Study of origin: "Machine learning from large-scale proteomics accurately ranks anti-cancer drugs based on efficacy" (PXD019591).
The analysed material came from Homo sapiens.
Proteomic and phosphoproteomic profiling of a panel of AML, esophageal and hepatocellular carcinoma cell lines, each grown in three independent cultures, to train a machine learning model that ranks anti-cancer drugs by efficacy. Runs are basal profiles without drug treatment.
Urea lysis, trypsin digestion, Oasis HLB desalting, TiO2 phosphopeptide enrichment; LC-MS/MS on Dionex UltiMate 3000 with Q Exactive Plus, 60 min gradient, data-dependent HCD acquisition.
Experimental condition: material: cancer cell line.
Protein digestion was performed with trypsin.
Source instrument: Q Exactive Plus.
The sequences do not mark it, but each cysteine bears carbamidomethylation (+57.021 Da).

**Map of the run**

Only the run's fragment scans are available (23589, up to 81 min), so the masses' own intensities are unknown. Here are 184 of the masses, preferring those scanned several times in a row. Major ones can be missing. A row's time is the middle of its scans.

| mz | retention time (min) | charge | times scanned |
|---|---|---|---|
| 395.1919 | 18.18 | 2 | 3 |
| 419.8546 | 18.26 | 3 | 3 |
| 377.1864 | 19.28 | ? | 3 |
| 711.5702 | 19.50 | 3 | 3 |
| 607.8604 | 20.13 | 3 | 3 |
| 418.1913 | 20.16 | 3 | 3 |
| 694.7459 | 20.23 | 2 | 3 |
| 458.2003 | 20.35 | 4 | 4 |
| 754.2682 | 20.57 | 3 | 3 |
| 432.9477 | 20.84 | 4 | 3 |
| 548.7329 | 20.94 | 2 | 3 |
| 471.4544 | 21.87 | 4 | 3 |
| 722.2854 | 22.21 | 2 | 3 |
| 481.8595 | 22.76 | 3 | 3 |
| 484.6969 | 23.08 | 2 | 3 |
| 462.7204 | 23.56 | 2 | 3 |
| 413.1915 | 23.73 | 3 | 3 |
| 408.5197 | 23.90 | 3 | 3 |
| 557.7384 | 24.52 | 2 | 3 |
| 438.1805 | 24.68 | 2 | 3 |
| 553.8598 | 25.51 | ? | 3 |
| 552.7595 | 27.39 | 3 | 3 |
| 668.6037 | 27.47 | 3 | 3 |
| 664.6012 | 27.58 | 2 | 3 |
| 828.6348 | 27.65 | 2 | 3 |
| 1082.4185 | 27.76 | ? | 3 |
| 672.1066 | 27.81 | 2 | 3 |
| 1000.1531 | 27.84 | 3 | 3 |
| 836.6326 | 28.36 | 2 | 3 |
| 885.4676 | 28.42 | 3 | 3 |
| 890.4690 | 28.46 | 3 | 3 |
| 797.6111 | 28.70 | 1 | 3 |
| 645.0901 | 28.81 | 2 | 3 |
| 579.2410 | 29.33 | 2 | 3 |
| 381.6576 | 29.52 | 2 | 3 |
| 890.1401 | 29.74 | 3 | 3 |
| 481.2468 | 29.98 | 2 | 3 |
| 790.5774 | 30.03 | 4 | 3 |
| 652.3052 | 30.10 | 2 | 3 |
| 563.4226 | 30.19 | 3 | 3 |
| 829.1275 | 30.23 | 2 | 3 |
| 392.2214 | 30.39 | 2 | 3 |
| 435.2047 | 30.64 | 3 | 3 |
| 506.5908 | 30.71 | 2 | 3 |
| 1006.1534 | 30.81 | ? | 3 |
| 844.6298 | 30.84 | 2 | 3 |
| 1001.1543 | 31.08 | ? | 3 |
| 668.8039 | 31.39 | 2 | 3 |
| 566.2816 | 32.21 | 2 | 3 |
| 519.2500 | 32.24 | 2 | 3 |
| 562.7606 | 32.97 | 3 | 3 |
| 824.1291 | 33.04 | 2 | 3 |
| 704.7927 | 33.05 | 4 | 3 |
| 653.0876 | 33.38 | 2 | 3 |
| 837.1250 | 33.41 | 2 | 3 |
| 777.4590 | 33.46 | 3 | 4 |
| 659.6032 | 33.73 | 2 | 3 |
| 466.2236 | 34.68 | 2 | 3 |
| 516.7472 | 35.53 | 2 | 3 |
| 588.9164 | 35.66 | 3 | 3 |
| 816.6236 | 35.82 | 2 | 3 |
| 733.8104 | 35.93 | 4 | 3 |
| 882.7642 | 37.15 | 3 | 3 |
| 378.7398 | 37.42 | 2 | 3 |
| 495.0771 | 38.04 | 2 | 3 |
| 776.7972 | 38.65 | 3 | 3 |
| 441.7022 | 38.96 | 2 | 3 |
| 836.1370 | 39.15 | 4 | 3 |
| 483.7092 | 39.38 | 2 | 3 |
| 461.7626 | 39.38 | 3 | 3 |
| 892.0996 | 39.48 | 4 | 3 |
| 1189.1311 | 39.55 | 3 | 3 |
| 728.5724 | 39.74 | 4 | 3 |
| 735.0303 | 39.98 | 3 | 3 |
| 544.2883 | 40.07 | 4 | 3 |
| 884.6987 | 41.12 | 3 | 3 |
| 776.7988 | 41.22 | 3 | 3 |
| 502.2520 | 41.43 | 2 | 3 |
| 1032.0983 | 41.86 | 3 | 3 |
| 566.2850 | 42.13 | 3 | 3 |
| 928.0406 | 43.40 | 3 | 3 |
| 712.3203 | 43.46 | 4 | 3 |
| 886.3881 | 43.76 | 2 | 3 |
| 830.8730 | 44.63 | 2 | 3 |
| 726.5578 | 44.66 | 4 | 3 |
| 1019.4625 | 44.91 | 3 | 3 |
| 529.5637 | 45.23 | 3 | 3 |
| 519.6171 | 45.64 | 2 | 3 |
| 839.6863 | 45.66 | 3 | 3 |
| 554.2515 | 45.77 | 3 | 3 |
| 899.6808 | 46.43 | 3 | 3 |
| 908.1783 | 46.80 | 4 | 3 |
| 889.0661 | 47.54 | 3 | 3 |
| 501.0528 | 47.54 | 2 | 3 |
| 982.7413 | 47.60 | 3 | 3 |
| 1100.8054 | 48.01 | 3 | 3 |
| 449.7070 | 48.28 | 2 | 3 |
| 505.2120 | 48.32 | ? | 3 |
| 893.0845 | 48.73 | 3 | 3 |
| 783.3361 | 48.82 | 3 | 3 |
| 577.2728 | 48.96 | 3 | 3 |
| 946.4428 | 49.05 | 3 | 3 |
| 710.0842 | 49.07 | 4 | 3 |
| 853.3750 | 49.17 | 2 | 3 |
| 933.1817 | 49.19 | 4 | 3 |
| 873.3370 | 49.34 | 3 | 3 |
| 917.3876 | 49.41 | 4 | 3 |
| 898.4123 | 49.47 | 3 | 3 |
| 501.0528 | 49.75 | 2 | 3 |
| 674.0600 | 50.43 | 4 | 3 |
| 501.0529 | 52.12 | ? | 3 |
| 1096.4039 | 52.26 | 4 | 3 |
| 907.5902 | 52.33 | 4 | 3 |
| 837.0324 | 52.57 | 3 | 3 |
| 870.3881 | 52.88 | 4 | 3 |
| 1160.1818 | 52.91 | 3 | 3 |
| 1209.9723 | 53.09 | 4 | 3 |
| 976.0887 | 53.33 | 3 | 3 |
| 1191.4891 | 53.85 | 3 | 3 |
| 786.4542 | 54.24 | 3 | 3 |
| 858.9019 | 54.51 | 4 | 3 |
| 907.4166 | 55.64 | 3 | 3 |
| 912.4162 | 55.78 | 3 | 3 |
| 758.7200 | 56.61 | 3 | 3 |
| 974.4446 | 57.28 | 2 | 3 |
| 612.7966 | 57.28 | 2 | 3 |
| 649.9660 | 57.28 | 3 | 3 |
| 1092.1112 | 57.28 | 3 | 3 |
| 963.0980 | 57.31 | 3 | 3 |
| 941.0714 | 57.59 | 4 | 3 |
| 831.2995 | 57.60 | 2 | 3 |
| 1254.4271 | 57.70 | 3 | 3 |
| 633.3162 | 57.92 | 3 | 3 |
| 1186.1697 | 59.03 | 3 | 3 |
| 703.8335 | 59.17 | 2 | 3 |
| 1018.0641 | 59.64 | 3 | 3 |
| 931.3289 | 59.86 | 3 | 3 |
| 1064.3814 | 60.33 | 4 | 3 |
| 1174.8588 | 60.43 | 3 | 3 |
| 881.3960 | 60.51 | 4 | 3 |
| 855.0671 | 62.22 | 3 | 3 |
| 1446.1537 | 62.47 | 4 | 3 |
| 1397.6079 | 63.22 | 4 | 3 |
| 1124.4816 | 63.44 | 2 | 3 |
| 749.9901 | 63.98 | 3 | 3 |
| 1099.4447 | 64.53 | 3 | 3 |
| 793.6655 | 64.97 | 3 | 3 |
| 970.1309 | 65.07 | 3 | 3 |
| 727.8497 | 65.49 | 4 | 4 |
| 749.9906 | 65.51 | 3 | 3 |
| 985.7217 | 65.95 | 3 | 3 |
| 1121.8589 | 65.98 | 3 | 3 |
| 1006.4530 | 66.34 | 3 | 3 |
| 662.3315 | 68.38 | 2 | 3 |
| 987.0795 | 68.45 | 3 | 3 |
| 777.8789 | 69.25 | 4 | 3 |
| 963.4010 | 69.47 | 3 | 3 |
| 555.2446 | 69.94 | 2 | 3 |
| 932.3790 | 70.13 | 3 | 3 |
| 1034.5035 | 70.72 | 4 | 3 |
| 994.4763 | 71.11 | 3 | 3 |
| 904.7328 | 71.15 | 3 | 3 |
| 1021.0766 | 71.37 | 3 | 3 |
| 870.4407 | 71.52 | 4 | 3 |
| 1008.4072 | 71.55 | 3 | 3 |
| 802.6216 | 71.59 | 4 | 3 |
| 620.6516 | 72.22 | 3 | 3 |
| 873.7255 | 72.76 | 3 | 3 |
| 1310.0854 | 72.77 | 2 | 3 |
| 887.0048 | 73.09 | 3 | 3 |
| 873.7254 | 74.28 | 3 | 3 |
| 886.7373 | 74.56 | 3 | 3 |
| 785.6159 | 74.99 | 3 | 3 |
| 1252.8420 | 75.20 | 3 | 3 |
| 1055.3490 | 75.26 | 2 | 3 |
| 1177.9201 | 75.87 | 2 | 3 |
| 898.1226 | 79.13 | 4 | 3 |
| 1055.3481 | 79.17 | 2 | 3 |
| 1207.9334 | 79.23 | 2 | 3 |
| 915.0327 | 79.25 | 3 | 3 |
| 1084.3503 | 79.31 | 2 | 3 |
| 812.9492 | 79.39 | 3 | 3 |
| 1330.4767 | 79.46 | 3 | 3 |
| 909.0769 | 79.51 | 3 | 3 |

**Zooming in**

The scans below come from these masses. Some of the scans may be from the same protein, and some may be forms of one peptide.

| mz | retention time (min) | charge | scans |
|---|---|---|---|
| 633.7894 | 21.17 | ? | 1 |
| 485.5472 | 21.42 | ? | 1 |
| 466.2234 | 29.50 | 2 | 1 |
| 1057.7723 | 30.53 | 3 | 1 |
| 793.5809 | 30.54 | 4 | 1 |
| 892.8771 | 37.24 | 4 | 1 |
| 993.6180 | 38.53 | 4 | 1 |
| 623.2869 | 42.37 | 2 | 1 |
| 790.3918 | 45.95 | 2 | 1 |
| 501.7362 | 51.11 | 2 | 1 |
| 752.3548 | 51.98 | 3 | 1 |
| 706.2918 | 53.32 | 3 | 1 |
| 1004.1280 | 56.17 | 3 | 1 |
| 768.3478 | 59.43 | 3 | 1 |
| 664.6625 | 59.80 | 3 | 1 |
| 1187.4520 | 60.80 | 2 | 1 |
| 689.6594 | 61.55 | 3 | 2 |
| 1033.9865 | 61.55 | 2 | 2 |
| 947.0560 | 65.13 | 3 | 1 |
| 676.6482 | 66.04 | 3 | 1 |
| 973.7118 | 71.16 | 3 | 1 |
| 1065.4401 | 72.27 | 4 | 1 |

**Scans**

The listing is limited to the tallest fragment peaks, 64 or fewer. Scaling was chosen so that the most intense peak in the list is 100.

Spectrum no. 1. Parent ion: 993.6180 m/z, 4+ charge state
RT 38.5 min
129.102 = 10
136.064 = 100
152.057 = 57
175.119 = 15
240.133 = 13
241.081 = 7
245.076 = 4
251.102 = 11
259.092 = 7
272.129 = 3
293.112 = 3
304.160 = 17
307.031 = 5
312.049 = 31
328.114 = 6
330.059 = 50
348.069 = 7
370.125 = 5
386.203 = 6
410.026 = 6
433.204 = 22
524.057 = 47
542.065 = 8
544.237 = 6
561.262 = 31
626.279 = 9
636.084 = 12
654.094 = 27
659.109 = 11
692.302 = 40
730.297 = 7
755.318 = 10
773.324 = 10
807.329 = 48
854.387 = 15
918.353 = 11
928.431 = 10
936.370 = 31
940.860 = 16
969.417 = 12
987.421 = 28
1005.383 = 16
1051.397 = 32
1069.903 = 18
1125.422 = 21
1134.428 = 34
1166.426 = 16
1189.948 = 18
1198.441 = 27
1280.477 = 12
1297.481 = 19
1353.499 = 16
Candidate: EKQEEEVDYES[Phospho]EEEEEREGEENDDEDMQEER 95%
Protein: DNA-directed RNA polymerase I subunit RPA1 (POLR1A, O95602)
Ion assignments: 807.329 is y(6)+ | 692.302 is y(5)+ | 1134.428 is y(18)++ | 1051.397 is y(8)+ | 936.370 is y(7)+ | 561.262 is y(4)+ | 987.421 is b(8)+ | 433.204 is y(3)+ | 1125.422 is y(18)-H2O++ | 1069.903 is y(17)++ | 1189.948 is y(19)-H2O++ | 304.160 is y(2)+ | 1166.426 is y(9)+ | 940.860 is y(15)++ | 1005.383 is y(16)++ | 854.387 is b(7)-H2O+ | 175.119 is y(1)+ | 240.133 is b(2)-H2O+ | 1280.477 is y(10)+ | 969.417 is b(8)-H2O+ | 918.353 is y(7)-H2O+ | 773.324 is b(6)+ | 755.318 is b(6)-H2O+ | 626.279 is b(5)-H2O+ | 259.092 is internal-EE | 241.081 is internal-EE-H2O | 544.237 is y(4)-NH3+ | 386.203 is b(3)+ | 245.076 is internal-DE | 272.129 is y(4)-H2O++ | 293.112 is internal-YE

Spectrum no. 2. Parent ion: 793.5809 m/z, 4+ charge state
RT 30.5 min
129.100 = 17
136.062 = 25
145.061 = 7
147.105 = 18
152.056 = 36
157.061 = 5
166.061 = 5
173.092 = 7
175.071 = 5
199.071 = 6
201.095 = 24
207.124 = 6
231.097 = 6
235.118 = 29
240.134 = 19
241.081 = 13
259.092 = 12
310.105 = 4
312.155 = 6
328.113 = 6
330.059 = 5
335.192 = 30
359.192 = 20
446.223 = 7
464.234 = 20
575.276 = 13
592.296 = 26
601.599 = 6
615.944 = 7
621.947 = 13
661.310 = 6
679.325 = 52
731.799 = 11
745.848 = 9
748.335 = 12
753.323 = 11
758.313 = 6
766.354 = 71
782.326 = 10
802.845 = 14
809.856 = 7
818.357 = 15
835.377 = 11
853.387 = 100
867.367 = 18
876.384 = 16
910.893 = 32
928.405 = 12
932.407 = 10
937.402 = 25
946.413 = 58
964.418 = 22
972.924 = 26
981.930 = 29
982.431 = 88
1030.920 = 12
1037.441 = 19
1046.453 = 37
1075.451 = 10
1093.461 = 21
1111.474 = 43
Candidate: GSLTPHPAACDKDGQTDS[Phospho]AAEESSSQETSK 50%; alternatively GSLT[Phospho]PHPAACDKDGQTDSAAEESSSQETSK 20%; alternatively GSLTPHPAACDKDGQT[Phospho]DSAAEESSSQETSK 15%
Protein: Peregrin (BRPF1, P55201)
Ion assignments for the first candidate: 853.387 is y(8)+ | 982.431 is y(9)+ | 766.354 is y(7)+ | 946.413 is b(19)-H3PO4++ | 679.325 is y(6)+ | 1111.474 is y(10)+ | 1046.453 is b(21)-H3PO4++ | 910.893 is b(18)-H3PO4++ | 335.192 is y(3)+ | 235.118 is internal-PH | 981.930 is b(20)-H3PO4++ | 592.296 is y(5)+ | 964.418 is y(9)-H2O+ | 1093.461 is y(10)-H2O+ | 464.234 is y(4)+ | 359.192 is b(4)+ | 240.134 is b(3)-H2O+ | 129.100 is y(1)-H2O+ | 876.384 is b(17)++ | 241.081 is internal-EE-H2O | 259.092 is internal-EE | 1030.920 is b(20)++ | 835.377 is y(8)-H2O+ | 446.223 is y(4)-H2O+ | 145.061 is b(2)+ | 661.310 is y(6)-H2O+ | 231.097 is internal-ET | 207.124 is internal-PH-CO | 175.071 is internal-SS | 157.061 is internal-SS-H2O

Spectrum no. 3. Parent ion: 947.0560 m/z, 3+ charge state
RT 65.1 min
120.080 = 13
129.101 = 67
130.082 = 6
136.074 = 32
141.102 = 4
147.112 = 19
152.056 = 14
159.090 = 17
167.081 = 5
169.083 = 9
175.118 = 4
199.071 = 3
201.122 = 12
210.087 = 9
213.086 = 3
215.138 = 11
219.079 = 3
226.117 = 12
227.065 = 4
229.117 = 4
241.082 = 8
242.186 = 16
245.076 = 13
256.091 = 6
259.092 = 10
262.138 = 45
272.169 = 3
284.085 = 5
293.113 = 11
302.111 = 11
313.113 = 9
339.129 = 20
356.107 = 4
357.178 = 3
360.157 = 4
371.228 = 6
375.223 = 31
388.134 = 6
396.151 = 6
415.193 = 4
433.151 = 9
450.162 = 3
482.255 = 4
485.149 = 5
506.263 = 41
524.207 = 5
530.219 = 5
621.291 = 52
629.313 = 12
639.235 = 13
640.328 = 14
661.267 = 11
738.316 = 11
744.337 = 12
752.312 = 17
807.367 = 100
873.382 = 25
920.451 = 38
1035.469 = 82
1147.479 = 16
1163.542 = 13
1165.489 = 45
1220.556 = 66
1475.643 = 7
Candidate: LKEEEDEYETS[Phospho]GEGQDIWDMLDK 95%; alternatively LKEEEDEYET[Phospho]SGEGQDIWDMLDK 5%
Protein: Tyrosyl-DNA phosphodiesterase 1 (TDP1, Q9NUW8)
Ion assignments for the first candidate: 807.367 is y(6)+ | 1035.469 is y(8)+ | 129.101 is y(1)-H2O+ | 1220.556 is y(10)+ | 621.291 is y(5)+ | 262.138 is y(2)+ | 1165.489 is b(9)+ | 506.263 is y(4)+ | 920.451 is y(7)+ | 136.074 is Imm-Y | 375.223 is y(3)+ | 873.382 is b(7)+ | 147.112 is y(1)+ | 159.090 is Imm-W | 1147.479 is b(9)-H2O+ | 242.186 is b(2)+ | 1163.542 is y(9)+ | 245.076 is internal-ED | 629.313 is b(5)+ | 744.337 is b(6)+ | 201.122 is internal-DI-CO | 302.111 is internal-WD | 293.113 is internal-EY | 259.092 is internal-EE | 433.151 is internal-WDM | 241.082 is internal-EE-H2O | 1475.643 is y(13)-H3PO4+ | 371.228 is b(3)+ | 388.134 is internal-EEE | 530.219 is internal-DIWD | 360.157 is internal-DML | 227.065 is internal-ED-H2O | 415.193 is internal-DIW | 482.255 is b(4)-H2O+ | 229.117 is internal-DI | 357.178 is internal-QDI

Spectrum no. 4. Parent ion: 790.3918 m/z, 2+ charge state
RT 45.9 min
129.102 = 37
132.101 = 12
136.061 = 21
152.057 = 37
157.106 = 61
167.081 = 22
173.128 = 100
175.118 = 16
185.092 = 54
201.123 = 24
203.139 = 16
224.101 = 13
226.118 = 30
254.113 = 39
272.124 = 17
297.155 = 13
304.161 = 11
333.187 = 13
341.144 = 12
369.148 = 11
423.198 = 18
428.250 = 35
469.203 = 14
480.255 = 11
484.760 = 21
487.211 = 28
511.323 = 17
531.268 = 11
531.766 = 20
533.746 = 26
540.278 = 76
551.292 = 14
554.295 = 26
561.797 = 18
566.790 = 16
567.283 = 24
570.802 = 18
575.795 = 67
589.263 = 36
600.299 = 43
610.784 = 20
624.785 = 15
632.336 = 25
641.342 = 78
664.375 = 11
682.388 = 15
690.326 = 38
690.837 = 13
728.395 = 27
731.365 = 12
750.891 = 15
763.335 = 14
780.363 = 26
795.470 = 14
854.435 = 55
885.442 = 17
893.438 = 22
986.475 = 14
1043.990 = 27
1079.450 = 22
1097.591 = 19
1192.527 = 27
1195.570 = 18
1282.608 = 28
Candidate: SLPSSSQLKGS[Phospho]PQAI 99%
Protein: Protein ELYS (AHCTF1, Q8WYP5)
Ion assignments: 173.128 is a(2)+ | 641.342 is y(13)-H3PO4++ | 600.299 is internal-PSSSQL | 254.113 is internal-PSS-H2O | 690.326 is y(13)++ | 428.250 is y(4)+ | 487.211 is internal-PSSSQ | 1282.608 is y(12)+ | 780.363 is y(7)+ | 554.295 is y(6)-H3PO4+ | 201.123 is b(2)+ | 893.438 is y(8)+ | 484.760 is b(10)-NH3++ | 1097.591 is y(11)-H3PO4+ | 1195.570 is y(11)+ | 272.124 is internal-PSS | 203.139 is y(2)+ | 682.388 is y(7)-H3PO4+ | 795.470 is y(8)-H3PO4+ | 763.335 is y(7)-NH3+ | 297.155 is internal-PQA | 132.101 is y(1)+

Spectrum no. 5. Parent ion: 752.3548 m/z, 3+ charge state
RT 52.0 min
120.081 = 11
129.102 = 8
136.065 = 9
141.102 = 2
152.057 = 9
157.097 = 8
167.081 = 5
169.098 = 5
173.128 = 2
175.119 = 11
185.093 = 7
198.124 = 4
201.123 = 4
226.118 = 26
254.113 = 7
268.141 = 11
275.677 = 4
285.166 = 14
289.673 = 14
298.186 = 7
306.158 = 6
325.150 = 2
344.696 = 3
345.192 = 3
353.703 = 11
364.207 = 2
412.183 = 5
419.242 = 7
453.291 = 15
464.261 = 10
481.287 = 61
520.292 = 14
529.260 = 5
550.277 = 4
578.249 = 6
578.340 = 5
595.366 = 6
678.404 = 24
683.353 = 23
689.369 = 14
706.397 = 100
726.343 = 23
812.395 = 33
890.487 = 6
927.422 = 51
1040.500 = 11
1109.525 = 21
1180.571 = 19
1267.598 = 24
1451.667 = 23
Candidate: QRPVPQPSSAS[Phospho]LDEYTLMR 90%; alternatively QRPVPQPSS[Phospho]ASLDEYTLMR 10%
Protein: Insulin receptor substrate 2 (IRS2, Q9Y4H2)
Ion assignments for the first candidate: 706.397 is b(6)+ | 481.287 is b(4)+ | 927.422 is y(7)+ | 812.395 is y(6)+ | 226.118 is internal-PQ | 678.404 is a(6)+ | 1267.598 is y(11)-H3PO4+ | 683.353 is y(5)+ | 726.343 is y(13)-H3PO4++ | 1109.525 is y(9)-H3PO4+ | 1180.571 is y(10)-H3PO4+ | 453.291 is a(4)+ | 689.369 is b(6)-NH3+ | 289.673 is b(5)++ | 285.166 is b(2)+ | 520.292 is y(4)+ | 353.703 is b(6)++ | 1040.500 is y(8)+ | 268.141 is b(2)-NH3+ | 175.119 is y(1)+ | 464.261 is b(4)-NH3+ | 157.097 is internal-PS-CO | 185.093 is internal-PS | 419.242 is y(3)+ | 306.158 is y(2)+ | 890.487 is b(8)+ | 578.340 is b(5)+ | 167.081 is internal-PS-H2O | 198.124 is internal-PQ-CO | 345.192 is b(6)-NH3++ | 344.696 is b(6)-H2O++ | 364.207 is b(3)-H2O+

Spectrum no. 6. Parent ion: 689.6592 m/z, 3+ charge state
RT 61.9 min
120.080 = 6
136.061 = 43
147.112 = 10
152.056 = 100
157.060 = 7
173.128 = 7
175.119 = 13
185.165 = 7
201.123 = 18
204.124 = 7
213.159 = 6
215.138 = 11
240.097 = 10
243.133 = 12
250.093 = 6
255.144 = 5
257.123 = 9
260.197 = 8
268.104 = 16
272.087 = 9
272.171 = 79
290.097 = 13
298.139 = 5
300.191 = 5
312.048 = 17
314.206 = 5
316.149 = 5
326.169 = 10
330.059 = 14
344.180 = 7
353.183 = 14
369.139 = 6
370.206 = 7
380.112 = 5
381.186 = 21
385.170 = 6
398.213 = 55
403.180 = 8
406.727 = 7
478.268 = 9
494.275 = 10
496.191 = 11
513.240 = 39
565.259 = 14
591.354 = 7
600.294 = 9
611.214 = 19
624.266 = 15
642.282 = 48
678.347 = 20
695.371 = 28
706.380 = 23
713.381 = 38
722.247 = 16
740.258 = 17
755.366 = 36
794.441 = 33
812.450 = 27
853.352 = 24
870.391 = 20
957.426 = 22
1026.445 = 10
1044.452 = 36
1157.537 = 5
Candidate: QQLETLVLSSDLEDGS[Phospho]PR 99%
Protein: Caspase recruitment domain-containing protein 9 (CARD9, Q9H257)
Ion assignments: 272.171 is y(2)+ | 398.213 is y(4)-H3PO4+ | 642.282 is y(6)-H3PO4+ | 513.240 is y(5)-H3PO4+ | 713.381 is b(6)+ | 755.366 is y(7)-H3PO4+ | 1044.452 is y(10)-H3PO4+ | 794.441 is b(7)-H2O+ | 695.371 is b(6)-H2O+ | 812.450 is b(7)+ | 853.352 is y(7)+ | 957.426 is y(9)-H3PO4+ | 870.391 is y(8)-H3PO4+ | 611.214 is y(5)+ | 201.123 is internal-LS | 740.258 is y(6)+ | 722.247 is y(6)-H2O+ | 353.183 is b(3)-NH3+ | 175.119 is y(1)+ | 290.097 is internal-SSD | 243.133 is internal-LE | 215.138 is internal-TL | 496.191 is y(4)+ | 326.169 is internal-LET-H2O | 240.097 is b(2)-NH3+ | 600.294 is b(5)+ | 272.087 is internal-SSD-H2O | 257.123 is b(2)+ | 403.180 is internal-LSSD | 370.206 is b(3)+ | 344.180 is internal-LET | 173.128 is internal-LS-CO | 185.165 is internal-LV-CO | 213.159 is internal-LV | 1157.537 is y(11)-H3PO4+ | 316.149 is internal-SDL | 314.206 is internal-TLV | 300.191 is internal-VLS | 298.139 is internal-SDL-H2O | 255.144 is y(2)-NH3+

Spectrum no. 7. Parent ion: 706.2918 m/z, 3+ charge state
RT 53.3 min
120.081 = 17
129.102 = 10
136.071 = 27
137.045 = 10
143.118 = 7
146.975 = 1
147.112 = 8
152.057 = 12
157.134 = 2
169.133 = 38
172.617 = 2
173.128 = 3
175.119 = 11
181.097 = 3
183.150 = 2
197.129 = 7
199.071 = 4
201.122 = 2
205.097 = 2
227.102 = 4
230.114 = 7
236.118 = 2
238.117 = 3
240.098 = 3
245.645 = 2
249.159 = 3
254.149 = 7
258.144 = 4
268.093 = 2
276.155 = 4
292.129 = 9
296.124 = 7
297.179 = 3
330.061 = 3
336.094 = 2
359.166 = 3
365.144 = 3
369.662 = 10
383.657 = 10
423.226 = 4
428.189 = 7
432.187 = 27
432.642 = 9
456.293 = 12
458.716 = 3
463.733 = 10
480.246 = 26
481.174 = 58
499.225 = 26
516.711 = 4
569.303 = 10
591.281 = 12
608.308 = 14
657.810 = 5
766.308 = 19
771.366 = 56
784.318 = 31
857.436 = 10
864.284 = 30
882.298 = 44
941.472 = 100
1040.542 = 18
Candidate: RSDS[Phospho]ASS[Phospho]EPVGIYQGFEK 60%; alternatively RSDS[Phospho]AS[Phospho]SEPVGIYQGFEK 30%; alternatively RSDSAS[Phospho]S[Phospho]EPVGIYQGFEK 5%
Protein: Protein kinase C delta type (PRKCD, Q05655)
Ion assignments for the first candidate: 941.472 is y(8)+ | 771.366 is y(6)+ | 882.298 is b(8)-H3PO4+ | 169.133 is internal-PV-CO | 499.225 is b(5)-H3PO4+ | 480.246 is y(4)+ | 1040.542 is y(9)+ | 120.081 is Imm-F | 608.308 is y(5)+ | 591.281 is y(5)-NH3+ | 129.102 is y(1)-H2O+ | 569.303 is y(10)++ | 292.129 is internal-YQ | 147.112 is y(1)+ | 254.149 is internal-PVG | 428.189 is b(4)-H3PO4+ | 197.129 is internal-PV | 423.226 is y(3)+ | 276.155 is y(2)+ | 258.144 is y(2)-H2O+ | 227.102 is internal-EP | 359.166 is b(3)+ | 205.097 is internal-GF

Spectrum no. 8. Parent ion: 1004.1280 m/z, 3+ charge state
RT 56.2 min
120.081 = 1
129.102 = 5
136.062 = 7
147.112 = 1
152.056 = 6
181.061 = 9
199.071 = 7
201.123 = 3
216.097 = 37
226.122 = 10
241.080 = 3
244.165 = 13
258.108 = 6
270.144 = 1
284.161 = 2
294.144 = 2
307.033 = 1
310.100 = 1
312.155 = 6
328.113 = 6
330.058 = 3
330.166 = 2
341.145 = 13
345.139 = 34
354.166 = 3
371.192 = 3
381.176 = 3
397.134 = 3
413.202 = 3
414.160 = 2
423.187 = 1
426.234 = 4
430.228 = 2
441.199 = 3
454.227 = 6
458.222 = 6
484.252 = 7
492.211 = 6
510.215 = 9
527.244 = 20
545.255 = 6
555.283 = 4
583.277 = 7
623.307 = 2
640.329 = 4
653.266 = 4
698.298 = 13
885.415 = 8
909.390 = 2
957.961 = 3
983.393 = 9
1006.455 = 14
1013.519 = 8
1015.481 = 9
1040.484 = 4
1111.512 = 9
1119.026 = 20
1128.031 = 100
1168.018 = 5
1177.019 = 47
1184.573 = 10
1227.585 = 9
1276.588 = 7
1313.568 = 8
Candidate: SQELSLPQDLEDTQLSDKGCLAGGGS[Phospho]PK 99%
Protein: Caspase recruitment domain-containing protein 9 (CARD9, Q9H257)
Ion assignments: 1128.031 is y(22)-H3PO4++ | 1177.019 is y(22)++ | 216.097 is b(2)+ | 345.139 is b(3)+ | 527.244 is b(5)-H2O+ | 244.165 is y(2)+ | 698.298 is internal-PQDLED | 341.145 is internal-PQD | 1184.573 is y(23)-H3PO4++ | 983.393 is y(10)+ | 1015.481 is y(20)-H3PO4++ | 1013.519 is y(11)-H3PO4+ | 885.415 is y(10)-H3PO4+ | 484.252 is y(6)-H3PO4+ | 199.071 is b(2)-NH3+ | 312.155 is internal-ELS-H2O | 458.222 is b(4)+ | 258.108 is internal-QE | 454.227 is internal-LPQD | 328.113 is b(3)-NH3+ | 545.255 is b(5)+ | 1168.018 is y(22)-H2O++ | 129.102 is y(1)-H2O+ | 555.283 is y(7)-H3PO4+ | 640.329 is b(6)-H2O+ | 653.266 is y(7)+ | 426.234 is internal-SLPQ | 441.199 is b(4)-NH3+ | 957.961 is y(19)-H3PO4++ | 371.192 is internal-QEL | 201.123 is internal-LS | 330.166 is internal-ELS | 430.228 is a(4)+ | 147.112 is y(1)+

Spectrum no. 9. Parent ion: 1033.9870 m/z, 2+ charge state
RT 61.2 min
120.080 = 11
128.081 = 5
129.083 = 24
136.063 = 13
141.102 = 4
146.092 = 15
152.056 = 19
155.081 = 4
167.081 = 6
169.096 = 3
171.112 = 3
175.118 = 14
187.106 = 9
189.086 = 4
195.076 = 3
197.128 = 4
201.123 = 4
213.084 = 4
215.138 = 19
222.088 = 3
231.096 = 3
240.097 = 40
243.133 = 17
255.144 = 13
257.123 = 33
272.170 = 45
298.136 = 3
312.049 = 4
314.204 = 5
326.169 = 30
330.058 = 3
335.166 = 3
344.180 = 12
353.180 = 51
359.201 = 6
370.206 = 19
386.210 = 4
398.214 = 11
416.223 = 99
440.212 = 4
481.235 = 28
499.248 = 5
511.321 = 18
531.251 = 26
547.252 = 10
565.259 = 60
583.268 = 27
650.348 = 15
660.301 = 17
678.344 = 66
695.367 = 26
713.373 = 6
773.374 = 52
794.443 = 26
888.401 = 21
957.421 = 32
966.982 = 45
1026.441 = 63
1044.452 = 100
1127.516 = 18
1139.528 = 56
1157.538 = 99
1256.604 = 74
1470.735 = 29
The same neutral mass as scan 6, at another charge. A modification may sit on another residue here, which would move the fragments between the two sites. Recurring here: that scan's b(2)+, b(3)+, b(6)+, y(1)+ and y(2)+.
Candidate: QQLETLVLSS[Phospho]DLEDGSPR 85%; alternatively QQLETLVLS[Phospho]SDLEDGSPR 15%
Protein: Caspase recruitment domain-containing protein 9 (CARD9, Q9H257)
Ion assignments for the first candidate: 1044.452 is y(10)-H3PO4+ | 416.223 is y(4)+ | 1157.538 is y(11)-H3PO4+ | 1256.604 is y(12)-H3PO4+ | 773.374 is y(7)+ | 353.180 is b(3)-NH3+ | 272.170 is y(2)+ | 240.097 is b(2)-NH3+ | 257.123 is b(2)+ | 957.421 is y(9)-H3PO4+ | 326.169 is internal-LET-H2O | 1470.735 is y(14)-H3PO4+ | 481.235 is b(4)-H2O+ | 583.268 is b(5)-NH3+ | 695.367 is b(6)-H2O+ | 531.251 is y(5)+ | 794.443 is b(7)-H2O+ | 888.401 is y(8)+ | 215.138 is internal-TL | 370.206 is b(3)+ | 243.133 is internal-LE | 175.118 is y(1)+ | 255.144 is y(2)-NH3+ | 344.180 is internal-LET | 398.214 is y(4)-H2O+ | 713.373 is b(6)+ | 359.201 is y(3)+ | 314.204 is internal-TLV | 499.248 is b(4)+ | 197.128 is internal-TL-H2O | 213.084 is internal-ET-H2O | 201.123 is internal-LS | 231.096 is internal-ET

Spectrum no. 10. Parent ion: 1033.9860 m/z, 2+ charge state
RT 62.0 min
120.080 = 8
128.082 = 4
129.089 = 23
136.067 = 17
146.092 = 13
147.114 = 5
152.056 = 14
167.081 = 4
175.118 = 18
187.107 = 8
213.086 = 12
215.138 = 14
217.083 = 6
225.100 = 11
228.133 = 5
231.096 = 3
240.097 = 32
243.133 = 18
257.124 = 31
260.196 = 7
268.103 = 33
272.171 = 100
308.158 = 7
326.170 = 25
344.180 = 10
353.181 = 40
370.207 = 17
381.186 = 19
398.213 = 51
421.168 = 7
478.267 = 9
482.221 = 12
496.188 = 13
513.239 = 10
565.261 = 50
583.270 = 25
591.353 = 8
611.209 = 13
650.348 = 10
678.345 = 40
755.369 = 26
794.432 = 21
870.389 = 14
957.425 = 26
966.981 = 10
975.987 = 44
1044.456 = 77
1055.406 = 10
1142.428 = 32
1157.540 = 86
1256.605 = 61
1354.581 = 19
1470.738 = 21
The same neutral mass as scan 6, at another charge and at about the same time. Recurring here: that scan's b(2)+, b(3)+, y(1)+, y(2)+, y(4)+ and y(5)+.
Candidate: QQLETLVLSSDLEDGS[Phospho]PR 99%
Protein: Caspase recruitment domain-containing protein 9 (CARD9, Q9H257)
Ion assignments: 272.171 is y(2)+ | 1157.540 is y(11)-H3PO4+ | 1044.456 is y(10)-H3PO4+ | 1256.605 is y(12)-H3PO4+ | 398.213 is y(4)-H3PO4+ | 353.181 is b(3)-NH3+ | 240.097 is b(2)-NH3+ | 1142.428 is y(10)+ | 257.124 is b(2)+ | 755.369 is y(7)-H3PO4+ | 957.425 is y(9)-H3PO4+ | 326.170 is internal-LET-H2O | 583.270 is b(5)-NH3+ | 1470.738 is y(14)-H3PO4+ | 794.432 is b(7)-H2O+ | 1354.581 is y(12)+ | 175.118 is y(1)+ | 243.133 is internal-LE | 370.207 is b(3)+ | 215.138 is internal-TL | 870.389 is y(8)-H3PO4+ | 496.188 is y(4)+ | 611.209 is y(5)+ | 482.221 is b(4)-NH3+ | 213.086 is internal-ET-H2O | 344.180 is internal-LET | 513.239 is y(5)-H3PO4+ | 1055.406 is y(9)+ | 231.096 is internal-ET

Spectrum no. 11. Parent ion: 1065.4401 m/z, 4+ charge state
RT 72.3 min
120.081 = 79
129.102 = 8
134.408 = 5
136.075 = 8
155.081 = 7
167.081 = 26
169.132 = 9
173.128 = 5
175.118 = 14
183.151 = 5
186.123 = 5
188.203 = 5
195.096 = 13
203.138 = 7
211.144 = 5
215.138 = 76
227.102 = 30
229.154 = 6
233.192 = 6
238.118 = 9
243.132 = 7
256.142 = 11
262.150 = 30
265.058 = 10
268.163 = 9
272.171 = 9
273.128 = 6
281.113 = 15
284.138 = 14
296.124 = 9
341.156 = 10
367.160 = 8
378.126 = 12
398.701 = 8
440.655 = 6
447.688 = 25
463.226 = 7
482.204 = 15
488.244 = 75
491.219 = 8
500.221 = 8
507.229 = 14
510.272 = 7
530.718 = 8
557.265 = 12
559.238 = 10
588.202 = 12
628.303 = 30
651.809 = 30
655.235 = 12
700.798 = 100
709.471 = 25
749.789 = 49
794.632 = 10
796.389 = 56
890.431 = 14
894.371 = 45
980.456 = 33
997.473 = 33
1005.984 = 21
Candidate: QSHFPETLGPPS[Phospho]ASS[Phospho]PESPVLAASPEPWGPS[Phospho]PAAS[Phospho]PESR 15%; alternatively QSHFPETLGPPSAS[Phospho]S[Phospho]PESPVLAASPEPWGPS[Phospho]PAAS[Phospho]PESR 15%; alternatively QSHFPETLGPPSAS[Phospho]SPESPVLAAS[Phospho]PEPWGPS[Phospho]PAAS[Phospho]PESR 15%; alternatively QSHFPETLGPPS[Phospho]ASSPESPVLAAS[Phospho]PEPWGPS[Phospho]PAAS[Phospho]PESR 15%
Protein: Chromosome alignment-maintaining phosphoprotein 1 (CHAMP1, Q96JM3), if the peptide is right
Ion assignments for the first candidate: 700.798 is y(13)-H3PO4++ | 120.081 is Imm-F | 215.138 is internal-TL | 488.244 is y(4)+ | 796.389 is y(8)-H3PO4+ | 749.789 is y(13)++ | 894.371 is y(8)+ | 997.473 is b(9)+ | 227.102 is internal-PE | 262.150 is y(2)+ | 628.303 is y(6)-H3PO4+ | 447.688 is y(8)++ | 482.204 is y(9)-H3PO4++ | 284.138 is internal-PW | 175.118 is y(1)+ | 655.235 is y(5)+ | 557.265 is y(5)-H3PO4+ | 256.142 is internal-PW-CO | 559.238 is y(11)-H3PO4++ | 265.058 is internal-PS[Phospho] | 268.163 is internal-LGP | 398.701 is y(8)-H3PO4++ | 500.221 is b(4)+ | 155.081 is internal-GP

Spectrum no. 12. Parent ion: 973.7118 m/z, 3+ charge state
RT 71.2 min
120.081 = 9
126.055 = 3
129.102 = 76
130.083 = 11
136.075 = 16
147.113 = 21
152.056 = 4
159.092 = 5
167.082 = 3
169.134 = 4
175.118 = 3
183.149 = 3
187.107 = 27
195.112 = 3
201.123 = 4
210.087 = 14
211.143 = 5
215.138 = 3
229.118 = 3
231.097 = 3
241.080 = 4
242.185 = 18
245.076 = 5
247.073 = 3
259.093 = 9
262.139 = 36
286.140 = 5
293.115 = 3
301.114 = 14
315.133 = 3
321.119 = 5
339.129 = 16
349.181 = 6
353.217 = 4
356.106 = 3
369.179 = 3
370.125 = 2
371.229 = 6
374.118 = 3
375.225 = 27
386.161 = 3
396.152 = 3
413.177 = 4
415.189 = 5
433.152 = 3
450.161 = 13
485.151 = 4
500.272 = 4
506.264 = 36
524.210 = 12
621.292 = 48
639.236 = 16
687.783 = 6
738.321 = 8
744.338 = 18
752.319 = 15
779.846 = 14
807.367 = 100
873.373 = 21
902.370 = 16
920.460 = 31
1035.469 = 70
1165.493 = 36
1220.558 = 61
Compared with scan 3, this peptide measures about 79.97 Da heavier. The peaks in common include scan 3's y(2)+, y(3)+, y(4)+, y(5)+, y(6)+, y(7)+, y(8)+ and y(10)+.
Candidate: LKEEEDEYET[Phospho]S[Phospho]GEGQDIWDMLDK 70%; alternatively LKEEEDEY[Phospho]ETS[Phospho]GEGQDIWDMLDK 25%; alternatively LKEEEDEY[Phospho]ET[Phospho]SGEGQDIWDMLDK 5%
Protein: Tyrosyl-DNA phosphodiesterase 1 (TDP1, Q9NUW8)
Ion assignments for the first candidate: 807.367 is y(6)+ | 129.102 is y(1)-H2O+ | 1035.469 is y(8)+ | 1220.558 is y(10)+ | 621.292 is y(5)+ | 262.139 is y(2)+ | 506.264 is y(4)+ | 1165.493 is b(9)+ | 920.460 is y(7)+ | 375.225 is y(3)+ | 873.373 is b(7)+ | 147.113 is y(1)+ | 744.338 is b(6)+ | 242.185 is b(2)+ | 136.075 is Imm-Y | 301.114 is internal-GQD | 259.093 is internal-EE | 738.321 is y(13)-H3PO4++ | 371.229 is b(3)+ | 245.076 is internal-ED | 159.092 is Imm-W | 353.217 is b(3)-H2O+ | 500.272 is b(4)+ | 201.123 is internal-DI-CO | 241.080 is internal-EE-H2O | 356.106 is internal-EED-H2O | 229.118 is internal-DI | 433.152 is internal-WDM | 247.073 is internal-DM | 231.097 is internal-EE-CO | 374.118 is internal-EED | 293.115 is internal-EY

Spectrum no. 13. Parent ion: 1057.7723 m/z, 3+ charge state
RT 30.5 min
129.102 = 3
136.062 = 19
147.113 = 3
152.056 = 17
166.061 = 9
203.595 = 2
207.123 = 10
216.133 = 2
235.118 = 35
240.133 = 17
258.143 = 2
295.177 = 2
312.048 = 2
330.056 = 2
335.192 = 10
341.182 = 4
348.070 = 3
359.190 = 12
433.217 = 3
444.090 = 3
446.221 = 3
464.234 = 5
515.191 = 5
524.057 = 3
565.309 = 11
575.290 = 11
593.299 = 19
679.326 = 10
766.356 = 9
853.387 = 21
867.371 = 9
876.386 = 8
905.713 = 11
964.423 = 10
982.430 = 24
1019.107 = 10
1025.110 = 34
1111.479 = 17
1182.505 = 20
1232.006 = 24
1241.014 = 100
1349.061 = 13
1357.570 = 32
Candidate: GSLTPHPAACDKDGQTDS[Phospho]AAEESSSQETSK 70%; alternatively GSLTPHPAACDKDGQT[Phospho]DSAAEESSSQETSK 20%
Protein: Peregrin (BRPF1, P55201)
Ion assignments for the first candidate: 1241.014 is y(24)-H3PO4++ | 235.118 is internal-PH | 1025.110 is parent-H3PO4+++ | 982.430 is y(9)+ | 853.387 is y(8)+ | 1182.505 is y(11)+ | 593.299 is b(6)+ | 1111.479 is y(10)+ | 240.133 is b(3)-H2O+ | 359.190 is b(4)+ | 565.309 is a(6)+ | 575.290 is b(6)-H2O+ | 335.192 is y(3)+ | 207.123 is internal-PH-CO | 679.326 is y(6)+ | 964.423 is y(9)-H2O+ | 766.356 is y(7)+ | 876.386 is b(17)++ | 464.234 is y(4)+ | 515.191 is internal-PAACD | 341.182 is b(4)-H2O+ | 147.113 is y(1)+ | 446.221 is y(4)-H2O+ | 433.217 is internal-TPHP | 129.102 is y(1)-H2O+ | 216.133 is y(2)-H2O+ | 258.143 is b(3)+

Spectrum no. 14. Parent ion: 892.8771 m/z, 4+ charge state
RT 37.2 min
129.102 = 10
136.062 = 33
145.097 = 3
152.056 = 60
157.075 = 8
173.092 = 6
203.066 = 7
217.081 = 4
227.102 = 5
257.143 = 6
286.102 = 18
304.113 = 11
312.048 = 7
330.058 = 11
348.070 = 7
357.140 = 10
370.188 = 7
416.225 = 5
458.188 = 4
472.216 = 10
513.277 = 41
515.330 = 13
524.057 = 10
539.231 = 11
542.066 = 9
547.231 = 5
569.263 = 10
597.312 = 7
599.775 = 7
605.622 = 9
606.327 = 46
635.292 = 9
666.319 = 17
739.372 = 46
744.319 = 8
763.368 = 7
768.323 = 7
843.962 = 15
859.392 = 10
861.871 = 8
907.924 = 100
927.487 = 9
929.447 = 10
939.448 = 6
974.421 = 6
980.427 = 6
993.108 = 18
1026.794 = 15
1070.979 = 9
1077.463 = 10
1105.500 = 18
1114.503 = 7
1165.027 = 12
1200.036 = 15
Candidate: SDTATGGESAGHATSS[Phospho]QEPSGCSDQRPAEDLNIR 65%; alternatively SDTATGGESAGHATS[Phospho]SQEPSGCSDQRPAEDLNIR 25%
Protein: UBX domain-containing protein 4 (UBXN4, Q92575)
Ion assignments for the first candidate: 907.924 is y(16)++ | 606.327 is y(10)++ | 286.102 is b(3)-H2O+ | 515.330 is y(4)+ | 1165.027 is y(21)-H3PO4++ | 304.113 is b(3)+ | 859.392 is y(15)++ | 357.140 is b(4)-H2O+ | 605.622 is y(16)+++ | 927.487 is y(8)+ | 1070.979 is y(19)-H3PO4++ | 203.066 is b(2)+ | 1114.503 is y(20)-H3PO4++ | 458.188 is b(5)-H2O+

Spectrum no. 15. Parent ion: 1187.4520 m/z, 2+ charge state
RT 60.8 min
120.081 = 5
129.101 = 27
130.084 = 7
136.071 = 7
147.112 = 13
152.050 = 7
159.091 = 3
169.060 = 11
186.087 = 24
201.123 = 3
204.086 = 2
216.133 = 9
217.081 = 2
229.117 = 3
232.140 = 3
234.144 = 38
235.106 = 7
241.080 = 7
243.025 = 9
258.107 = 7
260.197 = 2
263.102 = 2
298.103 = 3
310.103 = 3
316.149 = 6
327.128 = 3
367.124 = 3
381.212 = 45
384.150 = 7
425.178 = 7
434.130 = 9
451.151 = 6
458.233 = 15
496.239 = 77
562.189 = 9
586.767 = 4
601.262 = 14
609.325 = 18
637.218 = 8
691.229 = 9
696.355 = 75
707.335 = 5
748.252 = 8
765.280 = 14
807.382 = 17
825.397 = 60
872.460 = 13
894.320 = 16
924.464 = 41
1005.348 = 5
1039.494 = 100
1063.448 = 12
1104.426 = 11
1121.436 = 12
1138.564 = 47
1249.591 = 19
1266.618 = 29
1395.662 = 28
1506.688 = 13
Candidate: GQES[Phospho]S[Phospho]SDQEQVDVESIDFSK 45%; alternatively GQES[Phospho]SS[Phospho]DQEQVDVESIDFSK 35%; alternatively GQESS[Phospho]S[Phospho]DQEQVDVESIDFSK 15%
Protein: Chromosome alignment-maintaining phosphoprotein 1 (CHAMP1, Q96JM3)
Ion assignments for the first candidate: 1039.494 is y(9)+ | 496.239 is y(4)+ | 696.355 is y(6)+ | 825.397 is y(7)+ | 1138.564 is y(10)+ | 381.212 is y(3)+ | 924.464 is y(8)+ | 234.144 is y(2)+ | 1266.618 is y(11)+ | 1395.662 is y(12)+ | 129.101 is y(1)-H2O+ | 186.087 is b(2)+ | 1249.591 is y(11)-NH3+ | 609.325 is y(5)+ | 807.382 is y(7)-H2O+ | 147.112 is y(1)+ | 1506.688 is y(13)-NH3+ | 169.060 is b(2)-NH3+ | 216.133 is y(2)-H2O+ | 235.106 is internal-FS | 130.084 is y(1)-NH3+ | 258.107 is internal-QE | 384.150 is b(4)-H3PO4+ | 316.149 is internal-VES | 120.081 is Imm-F | 229.117 is internal-VE | 201.123 is internal-SI | 298.103 is b(3)-NH3+ | 263.102 is internal-DF | 217.081 is internal-ES

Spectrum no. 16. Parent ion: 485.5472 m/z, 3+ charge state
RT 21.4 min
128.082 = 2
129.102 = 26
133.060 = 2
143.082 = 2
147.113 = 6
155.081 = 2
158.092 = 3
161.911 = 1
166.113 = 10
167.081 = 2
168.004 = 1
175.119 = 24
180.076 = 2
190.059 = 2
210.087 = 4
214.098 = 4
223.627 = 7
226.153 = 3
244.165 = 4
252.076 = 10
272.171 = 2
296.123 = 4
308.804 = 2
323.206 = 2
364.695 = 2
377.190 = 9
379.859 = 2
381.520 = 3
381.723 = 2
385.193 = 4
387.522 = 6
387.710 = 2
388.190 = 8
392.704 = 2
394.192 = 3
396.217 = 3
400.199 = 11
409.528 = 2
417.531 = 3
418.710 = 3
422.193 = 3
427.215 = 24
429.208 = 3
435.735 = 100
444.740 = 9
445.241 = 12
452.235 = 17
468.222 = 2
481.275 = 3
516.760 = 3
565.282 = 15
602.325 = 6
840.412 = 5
Candidate: ASS[Phospho]PEKAEEDRR 75%; alternatively AS[Phospho]SPEKAEEDRR 20%
Protein: EH domain-binding protein 1-like protein 1 (EHBP1L1, Q8N3D4)
Ion assignments for the first candidate: 175.119 is y(1)+ | 452.235 is y(7)++ | 565.282 is y(9)++ | 166.113 is y(2)++ | 377.190 is y(9)+++ | 388.190 is y(6)++ | 223.627 is y(3)++ | 158.092 is y(1)-NH3+ | 516.760 is y(8)++

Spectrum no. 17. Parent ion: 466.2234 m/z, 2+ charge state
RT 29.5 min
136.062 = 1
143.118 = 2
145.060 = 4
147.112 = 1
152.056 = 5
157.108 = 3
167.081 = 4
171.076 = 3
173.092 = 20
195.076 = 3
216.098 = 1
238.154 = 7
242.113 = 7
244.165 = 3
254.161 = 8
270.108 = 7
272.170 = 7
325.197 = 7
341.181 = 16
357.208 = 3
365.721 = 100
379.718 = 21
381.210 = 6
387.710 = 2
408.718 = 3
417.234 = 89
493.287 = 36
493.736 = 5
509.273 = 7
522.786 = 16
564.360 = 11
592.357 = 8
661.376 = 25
Candidate: RPAPAVS[Phospho]PG 99%
Protein: Chromosome alignment-maintaining phosphoprotein 1 (CHAMP1, Q96JM3)
Ion assignments: 417.234 is parent-H3PO4++ | 493.287 is b(5)+ | 661.376 is b(7)-H3PO4+ | 379.718 is b(8)-H3PO4++ | 173.092 is y(2)+ | 341.181 is y(4)-H3PO4+ | 564.360 is a(6)+ | 254.161 is b(2)+ | 592.357 is b(6)+ | 325.197 is b(3)+ | 242.113 is y(3)-H3PO4+ | 509.273 is y(6)-H3PO4+

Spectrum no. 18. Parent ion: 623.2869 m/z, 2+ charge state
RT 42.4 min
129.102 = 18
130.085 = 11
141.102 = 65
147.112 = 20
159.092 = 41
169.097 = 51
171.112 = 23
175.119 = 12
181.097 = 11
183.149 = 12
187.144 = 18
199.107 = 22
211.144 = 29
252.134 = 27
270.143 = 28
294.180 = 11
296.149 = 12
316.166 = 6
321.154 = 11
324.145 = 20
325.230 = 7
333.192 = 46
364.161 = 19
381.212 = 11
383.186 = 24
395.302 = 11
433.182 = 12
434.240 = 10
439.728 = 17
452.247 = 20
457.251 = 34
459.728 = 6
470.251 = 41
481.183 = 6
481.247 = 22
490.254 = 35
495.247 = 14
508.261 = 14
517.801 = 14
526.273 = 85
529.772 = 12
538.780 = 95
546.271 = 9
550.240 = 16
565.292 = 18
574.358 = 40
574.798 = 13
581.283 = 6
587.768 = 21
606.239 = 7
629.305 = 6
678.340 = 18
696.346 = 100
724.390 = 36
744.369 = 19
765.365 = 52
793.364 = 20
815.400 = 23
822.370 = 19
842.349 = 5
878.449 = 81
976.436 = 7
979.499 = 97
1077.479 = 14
Candidate: APTLS[Phospho]PEHWK 99%
Protein: Chromosome alignment-maintaining phosphoprotein 1 (CHAMP1, Q96JM3)
Ion assignments: 696.346 is y(5)+ | 979.499 is y(8)-H3PO4+ | 538.780 is y(9)-H3PO4++ | 878.449 is y(7)-H3PO4+ | 141.102 is a(2)+ | 765.365 is y(6)-H3PO4+ | 169.097 is b(2)+ | 333.192 is y(2)+ | 470.251 is y(3)+ | 159.092 is Imm-W | 490.254 is y(8)-H3PO4++ | 270.143 is b(3)+ | 252.134 is b(3)-H2O+ | 383.186 is y(6)-H3PO4++ | 171.112 is internal-PT-CO | 815.400 is b(8)-H3PO4+ | 199.107 is internal-PT | 587.768 is y(9)++ | 452.247 is b(5)-H3PO4+ | 324.145 is internal-HW | 147.112 is y(1)+ | 364.161 is internal-PEH | 129.102 is y(1)-H2O+ | 678.340 is b(7)-H3PO4+ | 439.728 is y(7)-H3PO4++ | 550.240 is b(9)++ | 1077.479 is y(8)+ | 296.149 is internal-HW-CO | 181.097 is internal-PT-H2O | 130.085 is y(1)-NH3+ | 976.436 is y(7)+ | 316.166 is y(2)-NH3+ | 581.283 is y(4)-H2O+

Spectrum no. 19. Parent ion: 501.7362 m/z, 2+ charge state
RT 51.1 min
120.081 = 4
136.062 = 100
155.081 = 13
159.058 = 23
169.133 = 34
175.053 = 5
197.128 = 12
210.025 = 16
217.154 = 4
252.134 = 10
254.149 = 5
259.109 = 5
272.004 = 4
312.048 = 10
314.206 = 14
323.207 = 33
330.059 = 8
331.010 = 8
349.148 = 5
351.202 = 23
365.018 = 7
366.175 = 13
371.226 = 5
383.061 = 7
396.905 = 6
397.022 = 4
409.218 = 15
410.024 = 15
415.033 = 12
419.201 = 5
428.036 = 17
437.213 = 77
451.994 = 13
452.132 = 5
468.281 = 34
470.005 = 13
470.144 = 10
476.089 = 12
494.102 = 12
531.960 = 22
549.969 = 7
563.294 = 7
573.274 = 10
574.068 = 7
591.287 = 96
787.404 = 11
Candidate: AS[Phospho]AGPAPGPVV 99%
Protein: TBC1 domain family member 10B (TBC1D10B, Q4KMP7)
Ion assignments: 591.287 is b(8)-H3PO4+ | 437.213 is b(6)-H3PO4+ | 468.281 is y(5)+ | 351.202 is internal-PGPV | 314.206 is y(3)+ | 366.175 is b(5)-H3PO4+ | 787.404 is b(10)-H3PO4+ | 252.134 is internal-PGP | 254.149 is internal-GPV | 371.226 is y(4)+ | 217.154 is y(2)+

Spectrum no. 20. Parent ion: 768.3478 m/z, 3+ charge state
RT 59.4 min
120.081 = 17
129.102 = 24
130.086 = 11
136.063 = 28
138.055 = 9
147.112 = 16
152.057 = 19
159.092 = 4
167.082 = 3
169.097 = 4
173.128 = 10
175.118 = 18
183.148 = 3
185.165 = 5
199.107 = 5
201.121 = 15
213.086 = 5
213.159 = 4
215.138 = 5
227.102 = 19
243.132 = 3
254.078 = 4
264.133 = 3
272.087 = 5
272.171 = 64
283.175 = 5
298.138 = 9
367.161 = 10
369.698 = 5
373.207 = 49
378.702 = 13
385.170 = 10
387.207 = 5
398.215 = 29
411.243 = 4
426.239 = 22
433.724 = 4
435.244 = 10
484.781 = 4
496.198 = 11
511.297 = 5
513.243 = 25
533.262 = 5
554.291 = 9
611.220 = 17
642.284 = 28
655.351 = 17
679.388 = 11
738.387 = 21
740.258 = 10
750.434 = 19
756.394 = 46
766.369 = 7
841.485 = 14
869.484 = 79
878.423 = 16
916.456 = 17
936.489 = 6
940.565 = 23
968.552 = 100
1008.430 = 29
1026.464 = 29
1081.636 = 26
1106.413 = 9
Compared with scan 10, this peptide measures about 236.06 Da heavier. Recurring here: that scan's y(1)+, y(2)+, y(4)+ and y(5)+.
Candidate: RQQLETLVLSS[Phospho]DLEDGS[Phospho]PR 65%; alternatively RQQLETLVLS[Phospho]SDLEDGS[Phospho]PR 35%
Protein: Caspase recruitment domain-containing protein 9 (CARD9, Q9H257)
Ion assignments for the first candidate: 968.552 is b(8)+ | 869.484 is b(7)+ | 272.171 is y(2)+ | 756.394 is b(6)+ | 398.215 is y(4)-H3PO4+ | 642.284 is y(6)-H3PO4+ | 1081.636 is b(9)+ | 513.243 is y(5)-H3PO4+ | 426.239 is b(7)-H2O++ | 738.387 is b(6)-H2O+ | 175.118 is y(1)+ | 655.351 is b(5)+ | 611.220 is y(5)+ | 201.121 is internal-LS | 841.485 is a(7)+ | 378.702 is b(6)++ | 496.198 is y(4)+ | 173.128 is internal-LS-CO | 740.258 is y(6)+ | 435.244 is b(7)++ | 215.138 is internal-TL | 369.698 is b(6)-H2O++ | 185.165 is internal-LV-CO | 484.781 is b(8)++ | 213.159 is internal-LV | 243.132 is internal-LE

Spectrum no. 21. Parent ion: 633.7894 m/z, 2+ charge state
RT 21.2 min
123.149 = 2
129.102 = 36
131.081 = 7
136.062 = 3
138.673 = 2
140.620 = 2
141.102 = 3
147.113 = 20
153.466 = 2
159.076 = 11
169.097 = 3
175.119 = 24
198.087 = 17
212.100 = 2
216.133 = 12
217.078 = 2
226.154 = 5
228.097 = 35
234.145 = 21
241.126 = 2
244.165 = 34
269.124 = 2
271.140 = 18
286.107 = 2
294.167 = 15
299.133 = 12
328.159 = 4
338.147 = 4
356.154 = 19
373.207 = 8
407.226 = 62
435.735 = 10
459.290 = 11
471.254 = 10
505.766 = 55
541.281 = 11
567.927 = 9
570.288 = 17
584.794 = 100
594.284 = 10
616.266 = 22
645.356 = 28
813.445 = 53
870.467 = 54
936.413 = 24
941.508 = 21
Candidate: SAS[Phospho]AGPAGESKPK 99%
Protein: E3 ubiquitin-protein ligase RNF10 (RNF10, Q8N5U6)
Ion assignments: 407.226 is y(8)++ | 505.766 is y(11)-H3PO4++ | 870.467 is y(9)+ | 813.445 is y(8)+ | 129.102 is y(1)-H2O+ | 228.097 is b(3)-H3PO4+ | 244.165 is y(2)+ | 645.356 is y(6)+ | 941.508 is y(10)+ | 147.113 is y(1)+ | 356.154 is b(5)-H3PO4+ | 570.288 is internal-PAGESK | 216.133 is internal-SK | 299.133 is b(4)-H3PO4+ | 541.281 is y(12)-H3PO4++ | 459.290 is y(4)+ | 159.076 is b(2)+ | 435.735 is y(9)++ | 471.254 is y(10)++ | 131.081 is a(2)+ | 226.154 is y(2)-H2O+ | 169.097 is internal-PA | 141.102 is internal-PA-CO

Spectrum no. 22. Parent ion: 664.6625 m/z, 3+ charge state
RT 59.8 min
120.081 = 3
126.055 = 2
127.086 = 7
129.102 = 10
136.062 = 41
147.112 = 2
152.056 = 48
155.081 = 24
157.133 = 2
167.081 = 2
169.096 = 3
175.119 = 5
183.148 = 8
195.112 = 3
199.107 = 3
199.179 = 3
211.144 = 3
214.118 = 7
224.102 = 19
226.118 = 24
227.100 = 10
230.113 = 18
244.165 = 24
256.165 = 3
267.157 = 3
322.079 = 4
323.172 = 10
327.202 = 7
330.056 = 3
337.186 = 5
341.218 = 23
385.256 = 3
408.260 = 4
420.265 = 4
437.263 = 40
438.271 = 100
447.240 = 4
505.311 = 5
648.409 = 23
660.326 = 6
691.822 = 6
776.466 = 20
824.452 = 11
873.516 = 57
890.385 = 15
Candidate: GDTS[Phospho]PEPELLPGAPLPPPK 80%; alternatively GDT[Phospho]SPEPELLPGAPLPPPK 10%
Protein: Eukaryotic translation initiation factor 3 subunit G (EIF3G, O75821)
Ion assignments for the first candidate: 438.271 is y(4)+ | 873.516 is y(9)+ | 437.263 is y(9)++ | 226.118 is internal-PGA | 155.081 is internal-PG | 244.165 is y(2)+ | 341.218 is y(3)+ | 648.409 is y(6)+ | 776.466 is y(8)+ | 323.172 is internal-PGAP | 129.102 is y(1)-H2O+ | 183.148 is internal-LP-CO | 127.086 is internal-PG-CO | 195.112 is internal-PP | 169.096 is internal-AP | 211.144 is internal-LP | 147.112 is y(1)+

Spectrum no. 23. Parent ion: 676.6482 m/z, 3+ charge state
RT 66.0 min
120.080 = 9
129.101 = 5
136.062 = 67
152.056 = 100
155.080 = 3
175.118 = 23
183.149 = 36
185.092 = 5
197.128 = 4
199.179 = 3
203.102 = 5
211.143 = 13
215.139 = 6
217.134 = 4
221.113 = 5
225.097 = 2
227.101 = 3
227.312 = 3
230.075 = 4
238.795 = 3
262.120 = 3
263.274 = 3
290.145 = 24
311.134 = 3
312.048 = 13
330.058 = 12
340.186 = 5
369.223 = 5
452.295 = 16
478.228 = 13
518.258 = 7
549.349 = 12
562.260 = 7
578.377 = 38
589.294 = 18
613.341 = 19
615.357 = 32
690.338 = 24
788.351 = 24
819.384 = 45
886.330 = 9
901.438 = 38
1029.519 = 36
Candidate: SPGS[Phospho]PPGPELPIETALDDR 80%; alternatively S[Phospho]PGSPPGPELPIETALDDR 15%
Protein: Partitioning defective 3 homolog (PARD3, Q8TEW0)
Ion assignments for the first candidate: 819.384 is y(7)+ | 901.438 is b(10)-H3PO4+ | 1029.519 is y(9)+ | 690.338 is y(6)+ | 788.351 is b(9)-H3PO4+ | 290.145 is y(2)+ | 175.118 is y(1)+ | 589.294 is y(5)+ | 478.228 is internal-PPGPE | 886.330 is b(9)+ | 518.258 is y(4)+ | 562.260 is b(7)-H3PO4+ | 340.186 is internal-PEL | 185.092 is b(2)+ | 311.134 is b(4)-H3PO4+

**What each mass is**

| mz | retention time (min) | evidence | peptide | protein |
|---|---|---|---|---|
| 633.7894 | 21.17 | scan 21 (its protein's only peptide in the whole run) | SAS[Phospho]AGPAGESKPK | RNF10 (rests on one peptide) |
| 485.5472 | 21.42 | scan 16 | ASS[Phospho]PEKAEEDRR (site uncertain) | EHBP1L1 |
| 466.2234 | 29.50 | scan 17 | RPAPAVS[Phospho]PG | CHAMP1 |
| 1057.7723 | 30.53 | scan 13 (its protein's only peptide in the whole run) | GSLTPHPAACDKDGQTDS[Phospho]AAEESSSQETSK (site uncertain) | BRPF1 (rests on one peptide) |
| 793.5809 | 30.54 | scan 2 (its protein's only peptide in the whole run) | GSLTPHPAACDKDGQTDS[Phospho]AAEESSSQETSK (site uncertain) | BRPF1 (rests on one peptide) |
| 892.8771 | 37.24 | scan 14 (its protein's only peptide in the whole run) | SDTATGGESAGHATSS[Phospho]QEPSGCSDQRPAEDLNIR (site uncertain) | UBXN4 (rests on one peptide) |
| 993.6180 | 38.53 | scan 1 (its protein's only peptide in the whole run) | EKQEEEVDYES[Phospho]EEEEEREGEENDDEDMQEER | POLR1A (rests on one peptide) |
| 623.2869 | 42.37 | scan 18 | APTLS[Phospho]PEHWK | CHAMP1 |
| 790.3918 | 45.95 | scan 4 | SLPSSSQLKGS[Phospho]PQAI | AHCTF1 |
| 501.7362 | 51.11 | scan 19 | AS[Phospho]AGPAPGPVV | TBC1D10B |
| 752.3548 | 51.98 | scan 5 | QRPVPQPSSAS[Phospho]LDEYTLMR (site uncertain) | IRS2 |
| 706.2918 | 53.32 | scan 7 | RSDS[Phospho]ASS[Phospho]EPVGIYQGFEK (site uncertain) | PRKCD |
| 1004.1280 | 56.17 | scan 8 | SQELSLPQDLEDTQLSDKGCLAGGGS[Phospho]PK | CARD9 |
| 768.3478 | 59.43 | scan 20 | RQQLETLVLSS[Phospho]DLEDGS[Phospho]PR (site uncertain) | CARD9 |
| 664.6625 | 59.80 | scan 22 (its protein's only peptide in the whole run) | GDTS[Phospho]PEPELLPGAPLPPPK (site uncertain) | EIF3G (rests on one peptide) |
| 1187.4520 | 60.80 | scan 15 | GQES[Phospho]S[Phospho]SDQEQVDVESIDFSK (site uncertain) | CHAMP1 |
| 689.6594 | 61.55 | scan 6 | QQLETLVLSSDLEDGS[Phospho]PR | CARD9 |
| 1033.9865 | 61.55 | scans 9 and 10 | QQLETLVLSSDLEDGS[Phospho]PR | CARD9 |
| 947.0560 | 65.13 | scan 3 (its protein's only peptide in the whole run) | LKEEEDEYETS[Phospho]GEGQDIWDMLDK (site uncertain) | TDP1 (rests on one peptide) |
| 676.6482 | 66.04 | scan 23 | SPGS[Phospho]PPGPELPIETALDDR (site uncertain) | PARD3 |
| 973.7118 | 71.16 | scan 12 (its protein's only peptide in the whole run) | LKEEEDEYET[Phospho]S[Phospho]GEGQDIWDMLDK (site uncertain) | TDP1 (rests on one peptide) |
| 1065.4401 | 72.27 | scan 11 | QSHFPETLGPPS[Phospho]ASS[Phospho]PESPVLAASPEPWGPS[Phospho]PAAS[Phospho]PESR (only a guess) | CHAMP1, if the peptide is right |

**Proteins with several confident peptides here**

- Scans 6, 8, 9, 10 and 20: 3 peptides of Caspase recruitment domain-containing protein 9 (CARD9, Q9H257). These scans cover residues 415-433 and 435-462 of its 536 residues.
- Scans 15, 17 and 18: 3 peptides of Chromosome alignment-maintaining phosphoprotein 1 (CHAMP1, Q96JM3). These scans cover residues 302-310, 401-410 and 648-667 of its 812 residues. Scan 11 may belong here too.